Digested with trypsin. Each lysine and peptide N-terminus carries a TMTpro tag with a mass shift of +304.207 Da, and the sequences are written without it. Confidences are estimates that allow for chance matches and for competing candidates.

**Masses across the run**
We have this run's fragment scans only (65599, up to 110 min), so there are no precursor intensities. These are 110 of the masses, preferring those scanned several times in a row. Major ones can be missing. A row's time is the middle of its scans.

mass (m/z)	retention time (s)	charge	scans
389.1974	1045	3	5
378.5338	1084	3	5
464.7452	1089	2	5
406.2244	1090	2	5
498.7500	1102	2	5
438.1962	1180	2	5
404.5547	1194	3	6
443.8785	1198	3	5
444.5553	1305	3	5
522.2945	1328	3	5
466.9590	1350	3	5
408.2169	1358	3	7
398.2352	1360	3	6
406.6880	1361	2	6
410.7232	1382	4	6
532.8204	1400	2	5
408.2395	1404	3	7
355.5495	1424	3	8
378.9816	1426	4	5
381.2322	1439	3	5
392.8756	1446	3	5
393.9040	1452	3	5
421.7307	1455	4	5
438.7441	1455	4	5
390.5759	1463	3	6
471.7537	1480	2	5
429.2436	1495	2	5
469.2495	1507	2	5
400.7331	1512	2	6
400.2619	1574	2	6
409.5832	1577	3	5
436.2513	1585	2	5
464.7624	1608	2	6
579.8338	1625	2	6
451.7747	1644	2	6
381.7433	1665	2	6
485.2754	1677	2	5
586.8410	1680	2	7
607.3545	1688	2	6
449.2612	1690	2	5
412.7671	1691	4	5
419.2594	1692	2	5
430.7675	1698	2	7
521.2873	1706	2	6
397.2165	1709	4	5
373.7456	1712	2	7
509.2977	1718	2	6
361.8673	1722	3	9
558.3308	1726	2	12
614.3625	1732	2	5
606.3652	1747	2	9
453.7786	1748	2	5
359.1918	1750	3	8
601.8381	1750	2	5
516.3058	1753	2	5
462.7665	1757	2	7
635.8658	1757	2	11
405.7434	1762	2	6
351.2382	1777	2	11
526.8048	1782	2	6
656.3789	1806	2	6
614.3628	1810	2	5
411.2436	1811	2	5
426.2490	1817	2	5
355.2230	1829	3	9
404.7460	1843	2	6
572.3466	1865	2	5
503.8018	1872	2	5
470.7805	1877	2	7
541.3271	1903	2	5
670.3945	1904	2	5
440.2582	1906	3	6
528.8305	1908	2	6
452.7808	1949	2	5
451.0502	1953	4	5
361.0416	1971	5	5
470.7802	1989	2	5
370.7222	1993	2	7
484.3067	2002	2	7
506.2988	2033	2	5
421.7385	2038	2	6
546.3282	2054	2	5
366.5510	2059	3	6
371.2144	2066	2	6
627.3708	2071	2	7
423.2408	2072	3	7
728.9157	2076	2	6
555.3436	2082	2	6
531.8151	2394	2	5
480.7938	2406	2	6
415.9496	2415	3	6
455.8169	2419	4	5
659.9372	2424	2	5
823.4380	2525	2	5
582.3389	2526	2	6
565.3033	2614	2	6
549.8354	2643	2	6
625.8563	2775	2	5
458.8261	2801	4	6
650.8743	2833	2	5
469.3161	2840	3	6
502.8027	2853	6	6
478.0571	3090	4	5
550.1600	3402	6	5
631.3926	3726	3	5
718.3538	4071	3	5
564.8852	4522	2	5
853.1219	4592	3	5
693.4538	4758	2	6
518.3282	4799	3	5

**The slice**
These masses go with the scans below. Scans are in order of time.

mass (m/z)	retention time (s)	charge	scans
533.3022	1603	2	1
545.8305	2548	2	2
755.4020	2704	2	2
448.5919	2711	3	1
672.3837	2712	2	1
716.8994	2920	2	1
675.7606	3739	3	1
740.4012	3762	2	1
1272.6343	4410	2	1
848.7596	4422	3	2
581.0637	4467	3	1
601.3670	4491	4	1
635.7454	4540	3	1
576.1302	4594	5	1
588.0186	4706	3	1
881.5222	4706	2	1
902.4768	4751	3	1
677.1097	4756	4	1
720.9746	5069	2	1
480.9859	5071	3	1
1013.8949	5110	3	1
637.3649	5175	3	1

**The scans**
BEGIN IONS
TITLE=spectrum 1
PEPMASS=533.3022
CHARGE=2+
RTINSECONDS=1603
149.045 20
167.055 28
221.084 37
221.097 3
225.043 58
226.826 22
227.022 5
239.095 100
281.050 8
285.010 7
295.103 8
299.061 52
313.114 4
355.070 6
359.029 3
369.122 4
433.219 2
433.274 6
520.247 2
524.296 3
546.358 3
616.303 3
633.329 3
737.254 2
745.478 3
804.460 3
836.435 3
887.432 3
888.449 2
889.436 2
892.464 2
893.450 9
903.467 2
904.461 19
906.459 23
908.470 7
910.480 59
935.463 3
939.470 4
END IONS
Assignments: y4 (433.219), y5 +S (520.247), y6 +L (633.329), b1 +Q (433.274), b2 +L (546.358), b5 +SGN (804.460), y6-NH3 (616.303), parent-H2O++ (524.296)
Proposed sequence: QLSGNSR [0.75]

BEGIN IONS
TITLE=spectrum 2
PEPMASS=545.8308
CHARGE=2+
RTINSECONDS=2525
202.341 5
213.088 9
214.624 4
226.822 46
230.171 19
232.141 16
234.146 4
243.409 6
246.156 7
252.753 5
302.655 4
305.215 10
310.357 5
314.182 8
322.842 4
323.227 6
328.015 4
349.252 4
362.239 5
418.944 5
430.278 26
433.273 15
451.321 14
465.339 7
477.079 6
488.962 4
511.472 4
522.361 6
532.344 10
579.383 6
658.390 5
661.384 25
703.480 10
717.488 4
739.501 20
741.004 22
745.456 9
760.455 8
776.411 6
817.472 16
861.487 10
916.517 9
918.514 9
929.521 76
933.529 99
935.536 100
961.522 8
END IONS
Assignments: y4 (430.278), y6 +VE (658.390), b1 +Q (433.273), b2 +V (532.344), b3 +E (661.384), b4 +V (760.455), b5 +G (817.472), y3-NH3 (314.182), whole tag (305.215)
Proposed sequence: QVEVGVR [0.70]

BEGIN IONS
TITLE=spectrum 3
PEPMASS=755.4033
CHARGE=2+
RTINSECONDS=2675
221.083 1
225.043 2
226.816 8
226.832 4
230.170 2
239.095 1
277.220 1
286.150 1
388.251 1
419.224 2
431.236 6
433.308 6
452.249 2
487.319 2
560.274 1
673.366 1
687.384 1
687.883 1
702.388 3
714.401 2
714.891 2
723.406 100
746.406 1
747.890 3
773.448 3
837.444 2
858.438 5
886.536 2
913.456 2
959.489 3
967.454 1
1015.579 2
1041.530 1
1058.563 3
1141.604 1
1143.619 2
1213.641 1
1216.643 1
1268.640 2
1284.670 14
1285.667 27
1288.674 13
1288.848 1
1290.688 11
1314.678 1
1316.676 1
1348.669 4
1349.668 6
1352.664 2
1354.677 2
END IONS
Assignments: y4 (431.236), y5 +E (560.274), y6 +I (673.366), y8 +NA (858.438), y9 +T (959.489), y10 +V (1058.563), b1 +M(+15.99) (452.249), b5 (837.444), y2-NH3 (286.150), y10-NH3 (1041.530), b2-CH4SO (487.319), b5-CH4SO (773.448), b6-CH4SO (886.536), b7-CH4SO (1015.579), parent-CH4SO++ (723.406), parent-H2O++ (746.406)
Proposed sequence: M(+15.99)VTNAIEGAQR [0.90]

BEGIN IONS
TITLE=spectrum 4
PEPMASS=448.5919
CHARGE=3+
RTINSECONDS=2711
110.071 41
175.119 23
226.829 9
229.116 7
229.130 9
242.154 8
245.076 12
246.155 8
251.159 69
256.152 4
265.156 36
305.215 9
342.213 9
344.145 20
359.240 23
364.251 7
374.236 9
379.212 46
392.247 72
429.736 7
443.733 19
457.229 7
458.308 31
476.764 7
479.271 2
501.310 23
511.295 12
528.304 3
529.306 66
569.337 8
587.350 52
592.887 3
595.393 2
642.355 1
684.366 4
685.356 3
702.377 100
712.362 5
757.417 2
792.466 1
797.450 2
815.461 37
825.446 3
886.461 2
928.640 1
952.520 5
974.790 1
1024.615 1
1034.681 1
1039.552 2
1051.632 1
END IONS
Assignments: y1 +R (175.119), y2 +A (246.155), y3 +I (359.240), y4 +V (458.308), y5 +E (587.350), y6 +D (702.377), y7 +L (815.461), y8 +H (952.520), y8++ (476.764), b1 +S (392.247), b2 +H (529.306), b2++ (265.156), b4 +LD (757.417), b4++ (379.212), b5 +E (886.461), b5++ (443.733), y2-NH3 (229.130), y3-NH3 (342.213), y5-H2O (569.337), y6-H2O (684.366), y6-NH3 (685.356), y7-H2O (797.450), b2-H2O (511.295), b2-H2O++ (256.152), a1 (364.251), a2 (501.310), internal-LD (229.116), internal-DE (245.076), internal-DEV (344.145), internal-LDEV (457.229), imm H (110.071), whole tag (305.215)
Proposed sequence: SHLDEVIAR [0.99]

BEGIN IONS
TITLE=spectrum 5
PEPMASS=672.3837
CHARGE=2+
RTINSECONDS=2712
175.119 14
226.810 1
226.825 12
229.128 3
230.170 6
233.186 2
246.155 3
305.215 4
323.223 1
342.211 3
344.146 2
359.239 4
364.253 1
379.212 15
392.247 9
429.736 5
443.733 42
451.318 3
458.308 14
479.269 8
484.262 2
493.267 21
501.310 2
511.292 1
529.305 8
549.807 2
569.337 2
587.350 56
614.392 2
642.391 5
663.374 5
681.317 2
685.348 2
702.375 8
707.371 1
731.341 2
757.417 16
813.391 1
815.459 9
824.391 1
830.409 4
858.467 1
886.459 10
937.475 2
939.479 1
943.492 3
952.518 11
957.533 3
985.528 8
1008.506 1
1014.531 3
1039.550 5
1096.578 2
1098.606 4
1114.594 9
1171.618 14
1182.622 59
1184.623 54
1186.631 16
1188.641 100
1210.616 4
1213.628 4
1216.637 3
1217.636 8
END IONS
The same neutral mass as scan 4, at another charge and at about the same time. Recurring here: scan 4's y1, y2, y3, y4, y5, y6, y7 and y8.
Assignments: y1 +R (175.119), y2 +A (246.155), y3 +I (359.239), y4 +V (458.308), y5 +E (587.350), y6 +D (702.375), y7 +L (815.459), y8 +H (952.518), b1 +S (392.247), b2 +H (529.305), b3 +L (642.391), b4 +D (757.417), b4++ (379.212), b5 +E (886.459), b5++ (443.733), b6 +V (985.528), b6++ (493.267), b7 +I (1098.606), b7++ (549.807), y2-NH3 (229.128), y3-NH3 (342.211), y5-H2O (569.337), y6-NH3 (685.348), b2-H2O (511.292), b6-H2O++ (484.262), a1 (364.253), a2 (501.310), a3 (614.392), a5 (858.467), a6 (957.533), parent-H2O++ (663.374), internal-DEV (344.146), whole tag (305.215)
Proposed sequence: SHLDEVIAR [0.99]

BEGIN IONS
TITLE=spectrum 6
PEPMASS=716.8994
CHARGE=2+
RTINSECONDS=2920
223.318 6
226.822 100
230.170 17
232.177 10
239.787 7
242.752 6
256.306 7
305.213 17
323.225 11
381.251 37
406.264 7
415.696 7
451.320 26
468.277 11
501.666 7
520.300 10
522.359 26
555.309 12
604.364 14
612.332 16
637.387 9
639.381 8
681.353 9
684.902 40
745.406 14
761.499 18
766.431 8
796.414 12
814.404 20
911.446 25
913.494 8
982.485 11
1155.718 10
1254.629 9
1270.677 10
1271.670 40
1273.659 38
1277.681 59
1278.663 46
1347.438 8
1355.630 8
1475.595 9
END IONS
Assignments: y1 +K (451.320), y3 +EG (637.387), y4 +E (766.431), y5 +F (913.494), b1 +T (406.264), b3 +GG (520.300), b5 +FE (796.414), b7 +EG (982.485), whole tag (305.213)
Proposed sequence: TGGFEEGK [0.90]

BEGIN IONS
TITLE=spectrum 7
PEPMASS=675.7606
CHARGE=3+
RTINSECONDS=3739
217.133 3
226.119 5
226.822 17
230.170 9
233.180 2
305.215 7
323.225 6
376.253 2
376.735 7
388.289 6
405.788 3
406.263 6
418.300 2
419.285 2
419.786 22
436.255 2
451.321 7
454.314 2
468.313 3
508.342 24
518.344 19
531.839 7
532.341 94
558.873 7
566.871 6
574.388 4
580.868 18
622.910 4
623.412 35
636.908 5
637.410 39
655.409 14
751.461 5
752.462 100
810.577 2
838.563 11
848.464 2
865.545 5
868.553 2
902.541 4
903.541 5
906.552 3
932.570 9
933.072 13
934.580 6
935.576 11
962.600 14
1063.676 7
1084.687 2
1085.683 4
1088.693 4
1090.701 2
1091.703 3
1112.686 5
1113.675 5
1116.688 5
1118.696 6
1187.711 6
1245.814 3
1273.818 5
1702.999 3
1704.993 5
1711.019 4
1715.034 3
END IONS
Assignments: y1 +K (451.321), y2 +G (508.342), y3 +F (655.409), y4 +P (752.462), y4++ (376.735), y5 +I (865.545), y6 +P (962.600), y8 +PQ (1187.711), b1 +T (406.263), b2 +K (838.563), b2++ (419.786), b3++ +P (468.313), b4 +Q (1063.676), b4++ (532.341), b5++ +P (580.868), b6 +I (1273.818), b6++ (637.410), a2 (810.577), a6 (1245.814), internal-PQ (226.119), internal-PQPI (436.255), whole tag (305.215)
Proposed sequence: TKPQPIPFGK [0.99]

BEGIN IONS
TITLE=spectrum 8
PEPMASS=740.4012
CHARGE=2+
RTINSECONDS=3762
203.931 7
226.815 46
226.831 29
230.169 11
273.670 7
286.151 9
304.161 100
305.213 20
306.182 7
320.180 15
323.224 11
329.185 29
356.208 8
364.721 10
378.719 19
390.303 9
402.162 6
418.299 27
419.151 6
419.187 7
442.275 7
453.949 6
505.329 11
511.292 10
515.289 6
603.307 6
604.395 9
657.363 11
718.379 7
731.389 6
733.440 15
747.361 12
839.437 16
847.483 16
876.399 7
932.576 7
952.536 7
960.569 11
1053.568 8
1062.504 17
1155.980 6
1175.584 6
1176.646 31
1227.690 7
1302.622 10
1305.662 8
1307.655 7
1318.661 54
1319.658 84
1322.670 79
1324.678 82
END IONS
Assignments: y2 +ER (304.161), y3 +D (419.187), y6 +NLT (747.361), y7 +E (876.399), y9 +SV (1062.504), b1 +L (418.299), b2 +S (505.329), b3 +V (604.395), b4 +E (733.440), b5 +N (847.483), b6 +L (960.569), b8 +TD (1176.646), y2-H2O (286.151), y3-NH3 (402.162), a1 (390.303), a6 (932.576), parent-H2O++ (731.389), whole tag (305.213)
Proposed sequence: LSVENLTDER [0.99]

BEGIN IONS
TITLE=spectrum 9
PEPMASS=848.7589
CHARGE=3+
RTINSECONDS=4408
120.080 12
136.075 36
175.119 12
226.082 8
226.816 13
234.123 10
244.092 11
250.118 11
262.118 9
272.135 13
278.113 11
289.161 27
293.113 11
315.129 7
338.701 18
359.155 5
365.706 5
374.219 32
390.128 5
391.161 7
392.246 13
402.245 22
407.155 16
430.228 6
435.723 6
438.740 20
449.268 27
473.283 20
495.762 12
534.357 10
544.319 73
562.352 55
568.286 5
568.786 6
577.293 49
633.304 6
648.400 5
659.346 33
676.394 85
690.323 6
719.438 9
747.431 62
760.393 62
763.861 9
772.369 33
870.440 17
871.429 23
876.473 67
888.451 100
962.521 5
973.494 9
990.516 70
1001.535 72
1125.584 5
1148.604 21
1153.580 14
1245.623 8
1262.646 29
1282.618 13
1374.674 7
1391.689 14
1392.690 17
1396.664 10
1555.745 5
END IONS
Assignments: y1 +R (175.119), y2 +N (289.161), y3 +I (402.245), y4 +A (473.283), y5 +A (544.319), y6 +D (659.346), y7 +T (760.393), y8 +Q (888.451), y9 +I (1001.535), y10 +F (1148.604), y11 +N (1262.646), y12 +E (1391.689), b1 +S (392.246), b2 +G (449.268), b3 +L (562.352), b4 +N (676.394), b5 +A (747.431), b6 +E (876.473), b7 +N (990.516), b8 +Y (1153.580), b9 +E (1282.618), b10 +N (1396.664), y2-NH3 (272.135), y8-H2O (870.440), y8-NH3 (871.429), y8-H2O++ (435.723), y11-NH3 (1245.623), y12-NH3 (1374.674), b7-NH3 (973.494), a3 (534.357), a4 (648.400), a5 (719.438), a7 (962.521), a8 (1125.584), internal-EN-H2O (226.082), internal-NF-CO (234.123), internal-EN (244.092), internal-NY-CO (250.118), internal-NF (262.118), internal-NY (278.113), internal-YE (293.113), internal-NAE (315.129), internal-TDAA (359.155), internal-ENF (391.161), internal-ENY (407.155), imm F (120.080), imm Y (136.075), y12 isotope (1392.690)
Proposed sequence: SGLNAENYENFIQTDAAINR [0.99]

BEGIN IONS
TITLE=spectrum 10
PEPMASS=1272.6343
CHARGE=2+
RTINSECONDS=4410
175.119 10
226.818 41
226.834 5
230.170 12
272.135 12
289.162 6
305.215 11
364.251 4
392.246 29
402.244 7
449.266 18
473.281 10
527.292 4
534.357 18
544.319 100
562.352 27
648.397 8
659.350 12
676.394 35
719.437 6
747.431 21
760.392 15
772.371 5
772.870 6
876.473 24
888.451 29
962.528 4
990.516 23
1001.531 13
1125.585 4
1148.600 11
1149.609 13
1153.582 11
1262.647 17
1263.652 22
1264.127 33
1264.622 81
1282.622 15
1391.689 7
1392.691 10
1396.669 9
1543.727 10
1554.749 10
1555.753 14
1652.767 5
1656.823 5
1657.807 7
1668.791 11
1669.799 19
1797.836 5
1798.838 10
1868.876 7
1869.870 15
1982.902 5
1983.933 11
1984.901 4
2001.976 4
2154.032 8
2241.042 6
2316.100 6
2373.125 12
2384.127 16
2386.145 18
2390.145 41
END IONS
Same neutral mass as scan 9, in a different charge state and at about the same time. Shared peaks include scan 9's y5, y6, y7, y8, y9, y10, y11 and y12.
Assignments: y1 +R (175.119), y2 +N (289.162), y3 +I (402.244), y4 +A (473.281), y5 +A (544.319), y6 +D (659.350), y7 +T (760.392), y8 +Q (888.451), y9 +I (1001.531), y10 +F (1148.600), y11 +N (1262.647), y12 +E (1391.689), y13 +Y (1554.749), y14 +N (1668.791), y15 +E (1797.836), y16 +A (1868.876), y17 +N (1982.902), b1 +S (392.246), b2 +G (449.266), b3 +L (562.352), b4 +N (676.394), b5 +A (747.431), b6 +E (876.473), b7 +N (990.516), b8 +Y (1153.582), b9 +E (1282.622), b10 +N (1396.669), b11 +F (1543.727), b12 +I (1656.823), y2-NH3 (272.135), y5-NH3 (527.292), b9-H2O (1264.622), b15-NH3 (1983.933), a1 (364.251), a3 (534.357), a4 (648.397), a5 (719.437), a8 (1125.585), parent-NH3++ (1264.127), whole tag (305.215), y10 isotope (1149.609), y11 isotope (1263.652), y12 isotope (1392.691), y13 isotope (1555.753), y14 isotope (1669.799), y16 isotope (1869.870)
Proposed sequence: SGLNAENYENFIQTDAAINR [0.99]

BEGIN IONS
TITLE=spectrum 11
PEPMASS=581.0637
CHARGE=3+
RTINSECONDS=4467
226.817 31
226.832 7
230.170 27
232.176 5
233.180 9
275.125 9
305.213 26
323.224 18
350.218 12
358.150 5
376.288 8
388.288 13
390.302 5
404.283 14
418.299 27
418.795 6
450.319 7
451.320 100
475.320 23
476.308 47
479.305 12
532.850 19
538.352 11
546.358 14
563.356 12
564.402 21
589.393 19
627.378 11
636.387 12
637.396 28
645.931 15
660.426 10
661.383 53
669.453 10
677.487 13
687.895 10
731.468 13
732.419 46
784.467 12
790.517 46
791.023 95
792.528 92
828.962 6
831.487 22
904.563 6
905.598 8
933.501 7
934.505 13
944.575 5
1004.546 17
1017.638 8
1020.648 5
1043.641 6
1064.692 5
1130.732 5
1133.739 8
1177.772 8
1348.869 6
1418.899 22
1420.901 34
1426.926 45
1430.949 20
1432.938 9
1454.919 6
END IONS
Assignments: y1 +K (451.320), y2 +L (564.402), y3 +L (677.487), y5 +DL (905.598), y6++ +K (669.453), b1 +V (404.283), b2++ +K (418.795), b3++ +D (476.308), b4 +L (1064.692), b4++ (532.850), b5 +L (1177.772), b5++ (589.393), b6++ +L (645.931), a1 (376.288), whole tag (305.213)
Proposed sequence: VKDLLLK [0.99]

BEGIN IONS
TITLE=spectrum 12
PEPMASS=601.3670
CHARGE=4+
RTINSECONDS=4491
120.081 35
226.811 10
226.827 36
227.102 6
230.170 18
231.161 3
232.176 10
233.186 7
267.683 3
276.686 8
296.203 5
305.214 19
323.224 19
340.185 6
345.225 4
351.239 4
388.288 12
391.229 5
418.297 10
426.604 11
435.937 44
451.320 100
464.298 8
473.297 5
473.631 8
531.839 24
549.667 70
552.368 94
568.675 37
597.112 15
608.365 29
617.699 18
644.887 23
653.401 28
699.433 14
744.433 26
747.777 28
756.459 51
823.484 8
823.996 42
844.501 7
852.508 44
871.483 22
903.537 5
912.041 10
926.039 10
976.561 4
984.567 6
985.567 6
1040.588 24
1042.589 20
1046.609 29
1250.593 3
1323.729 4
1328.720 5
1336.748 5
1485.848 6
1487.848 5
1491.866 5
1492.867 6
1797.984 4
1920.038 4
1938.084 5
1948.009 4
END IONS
Assignments: y1 +K (451.320), y2 +T (552.368), y2++ (276.686), y3 +F (699.433), y4 +G (756.459), y5 +D (871.483), y6 +L (984.567), b1++ +R (231.161), b5++ (653.401), b5+++ (435.937), b6+++ +I (473.631), b8++ +LD (823.996), b8+++ (549.667), b9++ +G (852.508), b9+++ (568.675), b10++ +F (926.039), b10+++ (617.699), b11++ +T (976.561), y2-H2O++ (267.683), b3-NH3++ (531.839), b5-NH3++ (644.887), parent-NH3++++ (597.112), internal-PE (227.102), internal-PEI (340.185), imm F (120.081), whole tag (305.214), y6 isotope (985.567)
Proposed sequence: RWKPEILDGFTK [0.99]

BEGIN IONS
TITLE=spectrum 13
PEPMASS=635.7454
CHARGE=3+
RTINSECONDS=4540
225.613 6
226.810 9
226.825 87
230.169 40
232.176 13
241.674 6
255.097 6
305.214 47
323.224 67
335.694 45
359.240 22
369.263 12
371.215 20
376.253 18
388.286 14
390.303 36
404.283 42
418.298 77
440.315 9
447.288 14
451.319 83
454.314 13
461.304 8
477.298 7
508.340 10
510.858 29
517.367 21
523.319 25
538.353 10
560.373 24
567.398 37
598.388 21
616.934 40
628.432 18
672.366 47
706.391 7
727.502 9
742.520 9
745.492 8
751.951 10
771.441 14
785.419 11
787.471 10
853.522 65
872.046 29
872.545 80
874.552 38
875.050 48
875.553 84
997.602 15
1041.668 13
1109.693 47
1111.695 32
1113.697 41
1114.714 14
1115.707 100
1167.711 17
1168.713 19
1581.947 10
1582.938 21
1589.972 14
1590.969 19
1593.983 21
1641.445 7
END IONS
Assignments: y3 +ALR (359.240), y6 +PSE (672.366), y7 +V (771.441), y9 +LL (997.602), y11 +GI (1167.711), b1++ +K (369.263), b3++ +GI (454.314), b4++ +L (510.858), b5++ +L (567.398), b6++ +V (616.934), whole tag (305.214), y11 isotope (1168.713)
Proposed sequence: KGILLVPSEALR via the M+1 peak [0.80]

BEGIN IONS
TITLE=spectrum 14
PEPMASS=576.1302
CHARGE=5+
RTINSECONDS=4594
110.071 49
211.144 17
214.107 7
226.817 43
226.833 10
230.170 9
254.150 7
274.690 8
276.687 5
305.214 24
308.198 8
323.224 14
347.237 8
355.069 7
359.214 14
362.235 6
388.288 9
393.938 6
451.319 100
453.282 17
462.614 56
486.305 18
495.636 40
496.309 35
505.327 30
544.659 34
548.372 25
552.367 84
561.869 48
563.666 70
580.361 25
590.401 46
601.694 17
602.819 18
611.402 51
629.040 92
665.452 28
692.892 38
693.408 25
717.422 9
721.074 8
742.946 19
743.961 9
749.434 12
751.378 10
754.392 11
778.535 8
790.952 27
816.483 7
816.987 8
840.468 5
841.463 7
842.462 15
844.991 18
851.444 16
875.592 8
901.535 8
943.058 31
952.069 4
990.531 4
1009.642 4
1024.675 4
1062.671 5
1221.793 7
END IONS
Assignments: y1 +K (451.319), y2 +E (580.361), y3 +H (717.422), y3++ (359.214), y8++ (602.819), b1 +G (362.235), b3++ +PR (308.198), b7 (1009.642), b7++ (505.327), b8++ +I (561.869), b9 +V (1221.793), b9++ (611.402), b11++ +HQ (743.961), b11+++ (496.309), y10-NH3++ (751.378), imm H (110.071), whole tag (305.214)
Proposed sequence: GPRPAIIIVHQWMGLGEHEK [0.98]

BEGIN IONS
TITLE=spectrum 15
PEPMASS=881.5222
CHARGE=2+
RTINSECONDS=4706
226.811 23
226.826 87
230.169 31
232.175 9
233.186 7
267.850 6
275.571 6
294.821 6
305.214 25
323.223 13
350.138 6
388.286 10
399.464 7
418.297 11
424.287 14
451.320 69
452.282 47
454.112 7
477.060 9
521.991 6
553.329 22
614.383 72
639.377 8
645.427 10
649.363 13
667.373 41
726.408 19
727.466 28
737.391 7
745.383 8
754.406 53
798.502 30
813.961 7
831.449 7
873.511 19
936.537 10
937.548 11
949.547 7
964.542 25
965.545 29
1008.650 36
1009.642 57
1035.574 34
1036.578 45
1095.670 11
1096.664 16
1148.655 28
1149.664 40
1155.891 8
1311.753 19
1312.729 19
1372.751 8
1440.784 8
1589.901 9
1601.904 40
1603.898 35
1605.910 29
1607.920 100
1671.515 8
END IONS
Assignments: y1 +K (451.320), y2 +Y (614.383), y3 +I (727.466), y4 +A (798.502), y7 +SPL (1095.670), b1 +F (452.282), b2 +T (553.329), b3 +N (667.373), b4 +S (754.406), b6 +PL (964.542), b7 +A (1035.574), b8 +I (1148.655), b3-H2O (649.363), a1 (424.287), a3 (639.377), a4 (726.408), whole tag (305.214), b6 isotope (965.545), b8 isotope (1149.664)
Proposed sequence: FTNSPLAIYK [0.99]

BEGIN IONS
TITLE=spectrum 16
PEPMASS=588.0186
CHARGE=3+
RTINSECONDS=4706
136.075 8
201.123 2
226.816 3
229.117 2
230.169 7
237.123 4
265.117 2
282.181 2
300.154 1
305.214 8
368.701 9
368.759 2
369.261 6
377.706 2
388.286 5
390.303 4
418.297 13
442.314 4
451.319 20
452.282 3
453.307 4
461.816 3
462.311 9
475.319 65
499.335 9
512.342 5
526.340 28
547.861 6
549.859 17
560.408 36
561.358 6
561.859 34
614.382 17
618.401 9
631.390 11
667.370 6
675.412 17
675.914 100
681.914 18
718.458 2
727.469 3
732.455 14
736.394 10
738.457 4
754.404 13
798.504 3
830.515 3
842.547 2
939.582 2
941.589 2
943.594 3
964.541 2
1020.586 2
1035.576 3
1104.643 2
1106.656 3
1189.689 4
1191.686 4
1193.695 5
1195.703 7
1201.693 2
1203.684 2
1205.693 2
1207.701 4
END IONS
The same neutral mass as scan 15, in a different charge state and at about the same time. The peaks in common include scan 15's b3, b4, b6, b7, y1, y2, y3 and y4.
Assignments: y1 +K (451.319), y2 +Y (614.382), y3 +I (727.469), y4 +A (798.504), b1 +F (452.282), b3 +TN (667.370), b4 +S (754.404), b6 +PL (964.541), b7 +A (1035.576), b4-H2O (736.394), imm Y (136.075), whole tag (305.214)
Proposed sequence: FTNSPLAIYK [0.99]

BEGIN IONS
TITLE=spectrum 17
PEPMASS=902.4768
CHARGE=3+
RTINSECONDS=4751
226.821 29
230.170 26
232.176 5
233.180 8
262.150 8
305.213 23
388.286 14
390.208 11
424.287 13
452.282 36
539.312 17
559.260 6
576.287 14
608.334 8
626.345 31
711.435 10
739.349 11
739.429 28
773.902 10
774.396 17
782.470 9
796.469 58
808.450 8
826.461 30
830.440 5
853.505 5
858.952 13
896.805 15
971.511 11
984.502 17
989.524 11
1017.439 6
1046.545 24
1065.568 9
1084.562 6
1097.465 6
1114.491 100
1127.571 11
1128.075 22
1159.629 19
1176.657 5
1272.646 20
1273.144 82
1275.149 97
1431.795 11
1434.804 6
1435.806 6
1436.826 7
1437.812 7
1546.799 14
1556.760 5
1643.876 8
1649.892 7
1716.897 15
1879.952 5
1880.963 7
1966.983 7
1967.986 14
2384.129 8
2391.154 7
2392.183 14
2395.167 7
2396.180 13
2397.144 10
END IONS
Assignments: y2 +SR (262.150), y3 +Q (390.208), y4 +W (576.287), y5 +Y (739.349), y7 +DY (1017.439), y8 +P (1114.491), y9 +K (1546.799), y9++ (773.902), y10++ +I (830.440), y11 +G (1716.897), y11++ (858.952), y12 +Y (1879.952), y13 +S (1966.983), y16++ +SSI (1127.571), b1 +F (452.282), b2 +S (539.312), b3 +S (626.345), b4 +I (739.429), b5 +S (826.461), b6 +Y (989.524), b7 +G (1046.545), b8 +I (1159.629), b9++ +K (796.469), b13++ (1065.568), y4-NH3 (559.260), y8-NH3 (1097.465), b3-H2O (608.334), b5-H2O (808.450), b6-H2O (971.511), a1 (424.287), a4 (711.435), parent-NH3+++ (896.805), whole tag (305.213), y16++ isotope (1128.075), y12 isotope (1880.963), y13 isotope (1967.986)
Proposed sequence: FSSISYGIKPDYYWQSR [0.99]

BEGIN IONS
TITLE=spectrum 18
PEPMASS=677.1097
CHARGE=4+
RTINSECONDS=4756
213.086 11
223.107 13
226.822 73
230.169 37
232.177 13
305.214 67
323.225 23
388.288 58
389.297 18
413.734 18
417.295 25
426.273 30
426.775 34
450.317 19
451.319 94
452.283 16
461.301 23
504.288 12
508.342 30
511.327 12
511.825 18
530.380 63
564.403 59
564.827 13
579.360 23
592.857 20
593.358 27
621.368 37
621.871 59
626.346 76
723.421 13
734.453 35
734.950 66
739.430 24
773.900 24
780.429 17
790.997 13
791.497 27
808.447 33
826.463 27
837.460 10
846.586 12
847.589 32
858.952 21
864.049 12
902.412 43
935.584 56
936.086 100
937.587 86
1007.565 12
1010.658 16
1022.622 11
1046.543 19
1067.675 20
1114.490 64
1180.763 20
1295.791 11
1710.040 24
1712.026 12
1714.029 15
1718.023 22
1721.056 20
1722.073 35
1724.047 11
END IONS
The same neutral mass as scan 17, at another charge and at about the same time. Shared peaks include scan 17's b1, b3, b4, b5, b7, y8, y9++ and y11++.
Assignments: y6 (902.412), y8 +PD (1114.490), y9++ +K (773.900), y11++ +GI (858.952), b1 +F (452.283), b3 +SS (626.346), b4 +I (739.430), b5 +S (826.463), b7 +YG (1046.543), b5-H2O (808.447), whole tag (305.214)
Proposed sequence: FSSISYGIKPDYYWQSR [0.99]
Probable co-eluting peptide: KDLGYGLLLK, charge 3, m/z 678.10; its peaks: y1 (451.319), y2 (564.403), y5 (847.589), y6 (1010.658), y7 (1067.675), y8 (1180.763), y9 (1295.791)

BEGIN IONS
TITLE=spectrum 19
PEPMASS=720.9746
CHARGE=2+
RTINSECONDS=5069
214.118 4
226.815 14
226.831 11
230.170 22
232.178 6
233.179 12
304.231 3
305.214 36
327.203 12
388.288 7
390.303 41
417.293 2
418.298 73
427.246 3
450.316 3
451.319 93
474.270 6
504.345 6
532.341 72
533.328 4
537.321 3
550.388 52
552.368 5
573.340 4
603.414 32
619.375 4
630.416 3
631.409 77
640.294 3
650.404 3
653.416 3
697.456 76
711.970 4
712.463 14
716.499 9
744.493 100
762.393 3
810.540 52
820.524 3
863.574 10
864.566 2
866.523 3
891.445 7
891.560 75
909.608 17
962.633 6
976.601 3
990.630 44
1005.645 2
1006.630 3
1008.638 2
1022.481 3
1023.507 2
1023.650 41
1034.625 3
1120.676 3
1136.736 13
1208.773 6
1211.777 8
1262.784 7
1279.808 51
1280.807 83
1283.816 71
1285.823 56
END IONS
Assignments: y1 +K (451.319), y2 +V (550.388), y3 +F (697.456), y4 +L (810.540), y5 +V (909.608), y6 +N (1023.650), b1 +I (418.298), b2 +N (532.341), b3 +V (631.409), b4 +L (744.493), b5 +F (891.560), b6 +V (990.630), y6-NH3 (1006.630), a1 (390.303), a2 (504.345), a3 (603.414), a4 (716.499), a6 (962.633), parent-H2O++ (711.970), parent-NH3++ (712.463), internal-NV (214.118), internal-NVL (327.203), internal-NVLF (474.270), whole tag (305.214)
Proposed sequence: INVLFVK [0.99]

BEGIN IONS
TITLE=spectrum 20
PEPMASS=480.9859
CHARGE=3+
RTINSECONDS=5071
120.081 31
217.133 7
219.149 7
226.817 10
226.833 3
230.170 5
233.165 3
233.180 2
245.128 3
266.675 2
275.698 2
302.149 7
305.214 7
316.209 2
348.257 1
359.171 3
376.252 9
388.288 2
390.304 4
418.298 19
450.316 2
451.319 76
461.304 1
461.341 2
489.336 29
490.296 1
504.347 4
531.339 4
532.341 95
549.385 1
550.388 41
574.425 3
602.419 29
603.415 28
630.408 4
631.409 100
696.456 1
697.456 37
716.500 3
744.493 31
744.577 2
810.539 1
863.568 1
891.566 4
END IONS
The same neutral mass as scan 19, in a different charge state and at about the same time. The peaks in common include scan 19's b2, b3, b4, b5, y1, y2, y3 and y4.
Assignments: y1 +K (451.319), y2 +V (550.388), y2++ (275.698), y3 +F (697.456), y4 +L (810.539), b1 +I (418.298), b2 +N (532.341), b3 +V (631.409), b4 +L (744.493), b5 +F (891.566), a1 (390.304), a2 (504.347), a3 (603.415), a4 (716.500), a5 (863.568), imm F (120.081), whole tag (305.214)
Proposed sequence: INVLFVK [0.99]

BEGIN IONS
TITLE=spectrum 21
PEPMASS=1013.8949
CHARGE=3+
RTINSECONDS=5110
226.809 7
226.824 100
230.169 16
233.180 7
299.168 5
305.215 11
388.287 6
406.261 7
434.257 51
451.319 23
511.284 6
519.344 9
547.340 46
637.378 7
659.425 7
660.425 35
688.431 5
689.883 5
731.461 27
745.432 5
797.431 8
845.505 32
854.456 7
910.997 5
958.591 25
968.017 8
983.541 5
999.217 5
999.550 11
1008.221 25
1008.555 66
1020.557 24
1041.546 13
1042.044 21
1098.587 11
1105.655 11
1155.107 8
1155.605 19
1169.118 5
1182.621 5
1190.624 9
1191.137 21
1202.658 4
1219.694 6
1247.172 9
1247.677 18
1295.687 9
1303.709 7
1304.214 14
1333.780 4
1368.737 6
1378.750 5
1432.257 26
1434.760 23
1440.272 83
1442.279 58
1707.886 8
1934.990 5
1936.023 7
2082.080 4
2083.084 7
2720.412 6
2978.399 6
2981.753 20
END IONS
Assignments: y1 +K (451.319), y3 +GE (637.378), y7 (1020.557), y10 +TTR (1378.750), y10++ (689.883), y12++ +SQ (797.431), y13 +N (1707.886), y13++ (854.456), y14++ +L (910.997), y15 +N (1934.990), y15++ (968.017), y16 +F (2082.080), y16++ (1041.546), y18++ +NI (1155.107), y19++ +A (1190.624), y20++ +L (1247.172), y21++ +I (1303.709), b1 +E (434.257), b2 +I (547.340), b3 +L (660.425), b4 +A (731.461), b5 +N (845.505), b6 +I (958.591), b7 +F (1105.655), b8 +N (1219.694), b8-NH3 (1202.658), a1 (406.261), a2 (519.344), parent-NH3+++ (1008.221), internal-LAN (299.168), whole tag (305.215), parent-NH3+++ isotope (1008.555), y16++ isotope (1042.044), y18++ isotope (1155.605), y20++ isotope (1247.677), y21++ isotope (1304.214), y16 isotope (2083.084)
Proposed sequence: EILANIFNLNSQTTRPGTQGEK [0.99]

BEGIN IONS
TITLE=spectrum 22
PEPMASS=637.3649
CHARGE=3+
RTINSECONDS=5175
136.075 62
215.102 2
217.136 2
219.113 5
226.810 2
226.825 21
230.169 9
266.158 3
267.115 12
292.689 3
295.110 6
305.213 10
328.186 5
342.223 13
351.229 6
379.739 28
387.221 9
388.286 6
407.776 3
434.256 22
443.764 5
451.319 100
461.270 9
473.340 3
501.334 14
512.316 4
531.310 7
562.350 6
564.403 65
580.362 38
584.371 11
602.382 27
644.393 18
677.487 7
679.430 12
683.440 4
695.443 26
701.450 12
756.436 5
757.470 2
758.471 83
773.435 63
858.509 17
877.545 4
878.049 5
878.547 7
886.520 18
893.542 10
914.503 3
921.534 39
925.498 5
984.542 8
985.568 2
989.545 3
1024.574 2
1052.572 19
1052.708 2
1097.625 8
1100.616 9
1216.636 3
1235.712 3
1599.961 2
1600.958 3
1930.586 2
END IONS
Assignments: y1 +K (451.319), y2 +E (580.362), y3 +V (679.430), y5 +DM (925.498), y6 +V (1024.574), b1 +Q(+0.98) (434.256), b2 +P (531.310), b3 +L (644.393), b4 +E (773.435), b5 +L (886.520), b7 +VD (1100.616), y2-H2O (562.350), internal-LVD (328.186), whole tag (305.213)
Proposed sequence: Q(+0.98)PLELVDMVEK [0.99]
Probable co-eluting peptide: PVTVGYMYMLK, charge 3, m/z 637.36; its peaks: b2 (501.334), y2 (564.403), b3 (602.382), y3 (695.443), b4 (701.450), b5 (758.471), y4 (858.509), b6 (921.534), y5 (989.545), b7 (1052.572)

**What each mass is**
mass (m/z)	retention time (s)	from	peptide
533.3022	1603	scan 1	QLSGNSR (uncertain)
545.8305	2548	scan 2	QVEVGVR (uncertain)
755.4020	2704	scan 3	M(+15.99)VTNAIEGAQR
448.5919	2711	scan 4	SHLDEVIAR
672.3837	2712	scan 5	SHLDEVIAR
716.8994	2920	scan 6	TGGFEEGK
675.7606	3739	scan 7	TKPQPIPFGK
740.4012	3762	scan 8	LSVENLTDER
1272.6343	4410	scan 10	SGLNAENYENFIQTDAAINR
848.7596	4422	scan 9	SGLNAENYENFIQTDAAINR
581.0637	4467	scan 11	VKDLLLK
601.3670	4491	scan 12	RWKPEILDGFTK
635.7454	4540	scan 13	KGILLVPSEALR via the M+1 peak (uncertain)
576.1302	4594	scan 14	GPRPAIIIVHQWMGLGEHEK
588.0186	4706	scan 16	FTNSPLAIYK
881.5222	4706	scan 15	FTNSPLAIYK
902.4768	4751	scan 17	FSSISYGIKPDYYWQSR
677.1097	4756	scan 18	FSSISYGIKPDYYWQSR
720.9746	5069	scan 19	INVLFVK
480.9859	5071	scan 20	INVLFVK
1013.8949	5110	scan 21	EILANIFNLNSQTTRPGTQGEK
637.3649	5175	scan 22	Q(+0.98)PLELVDMVEK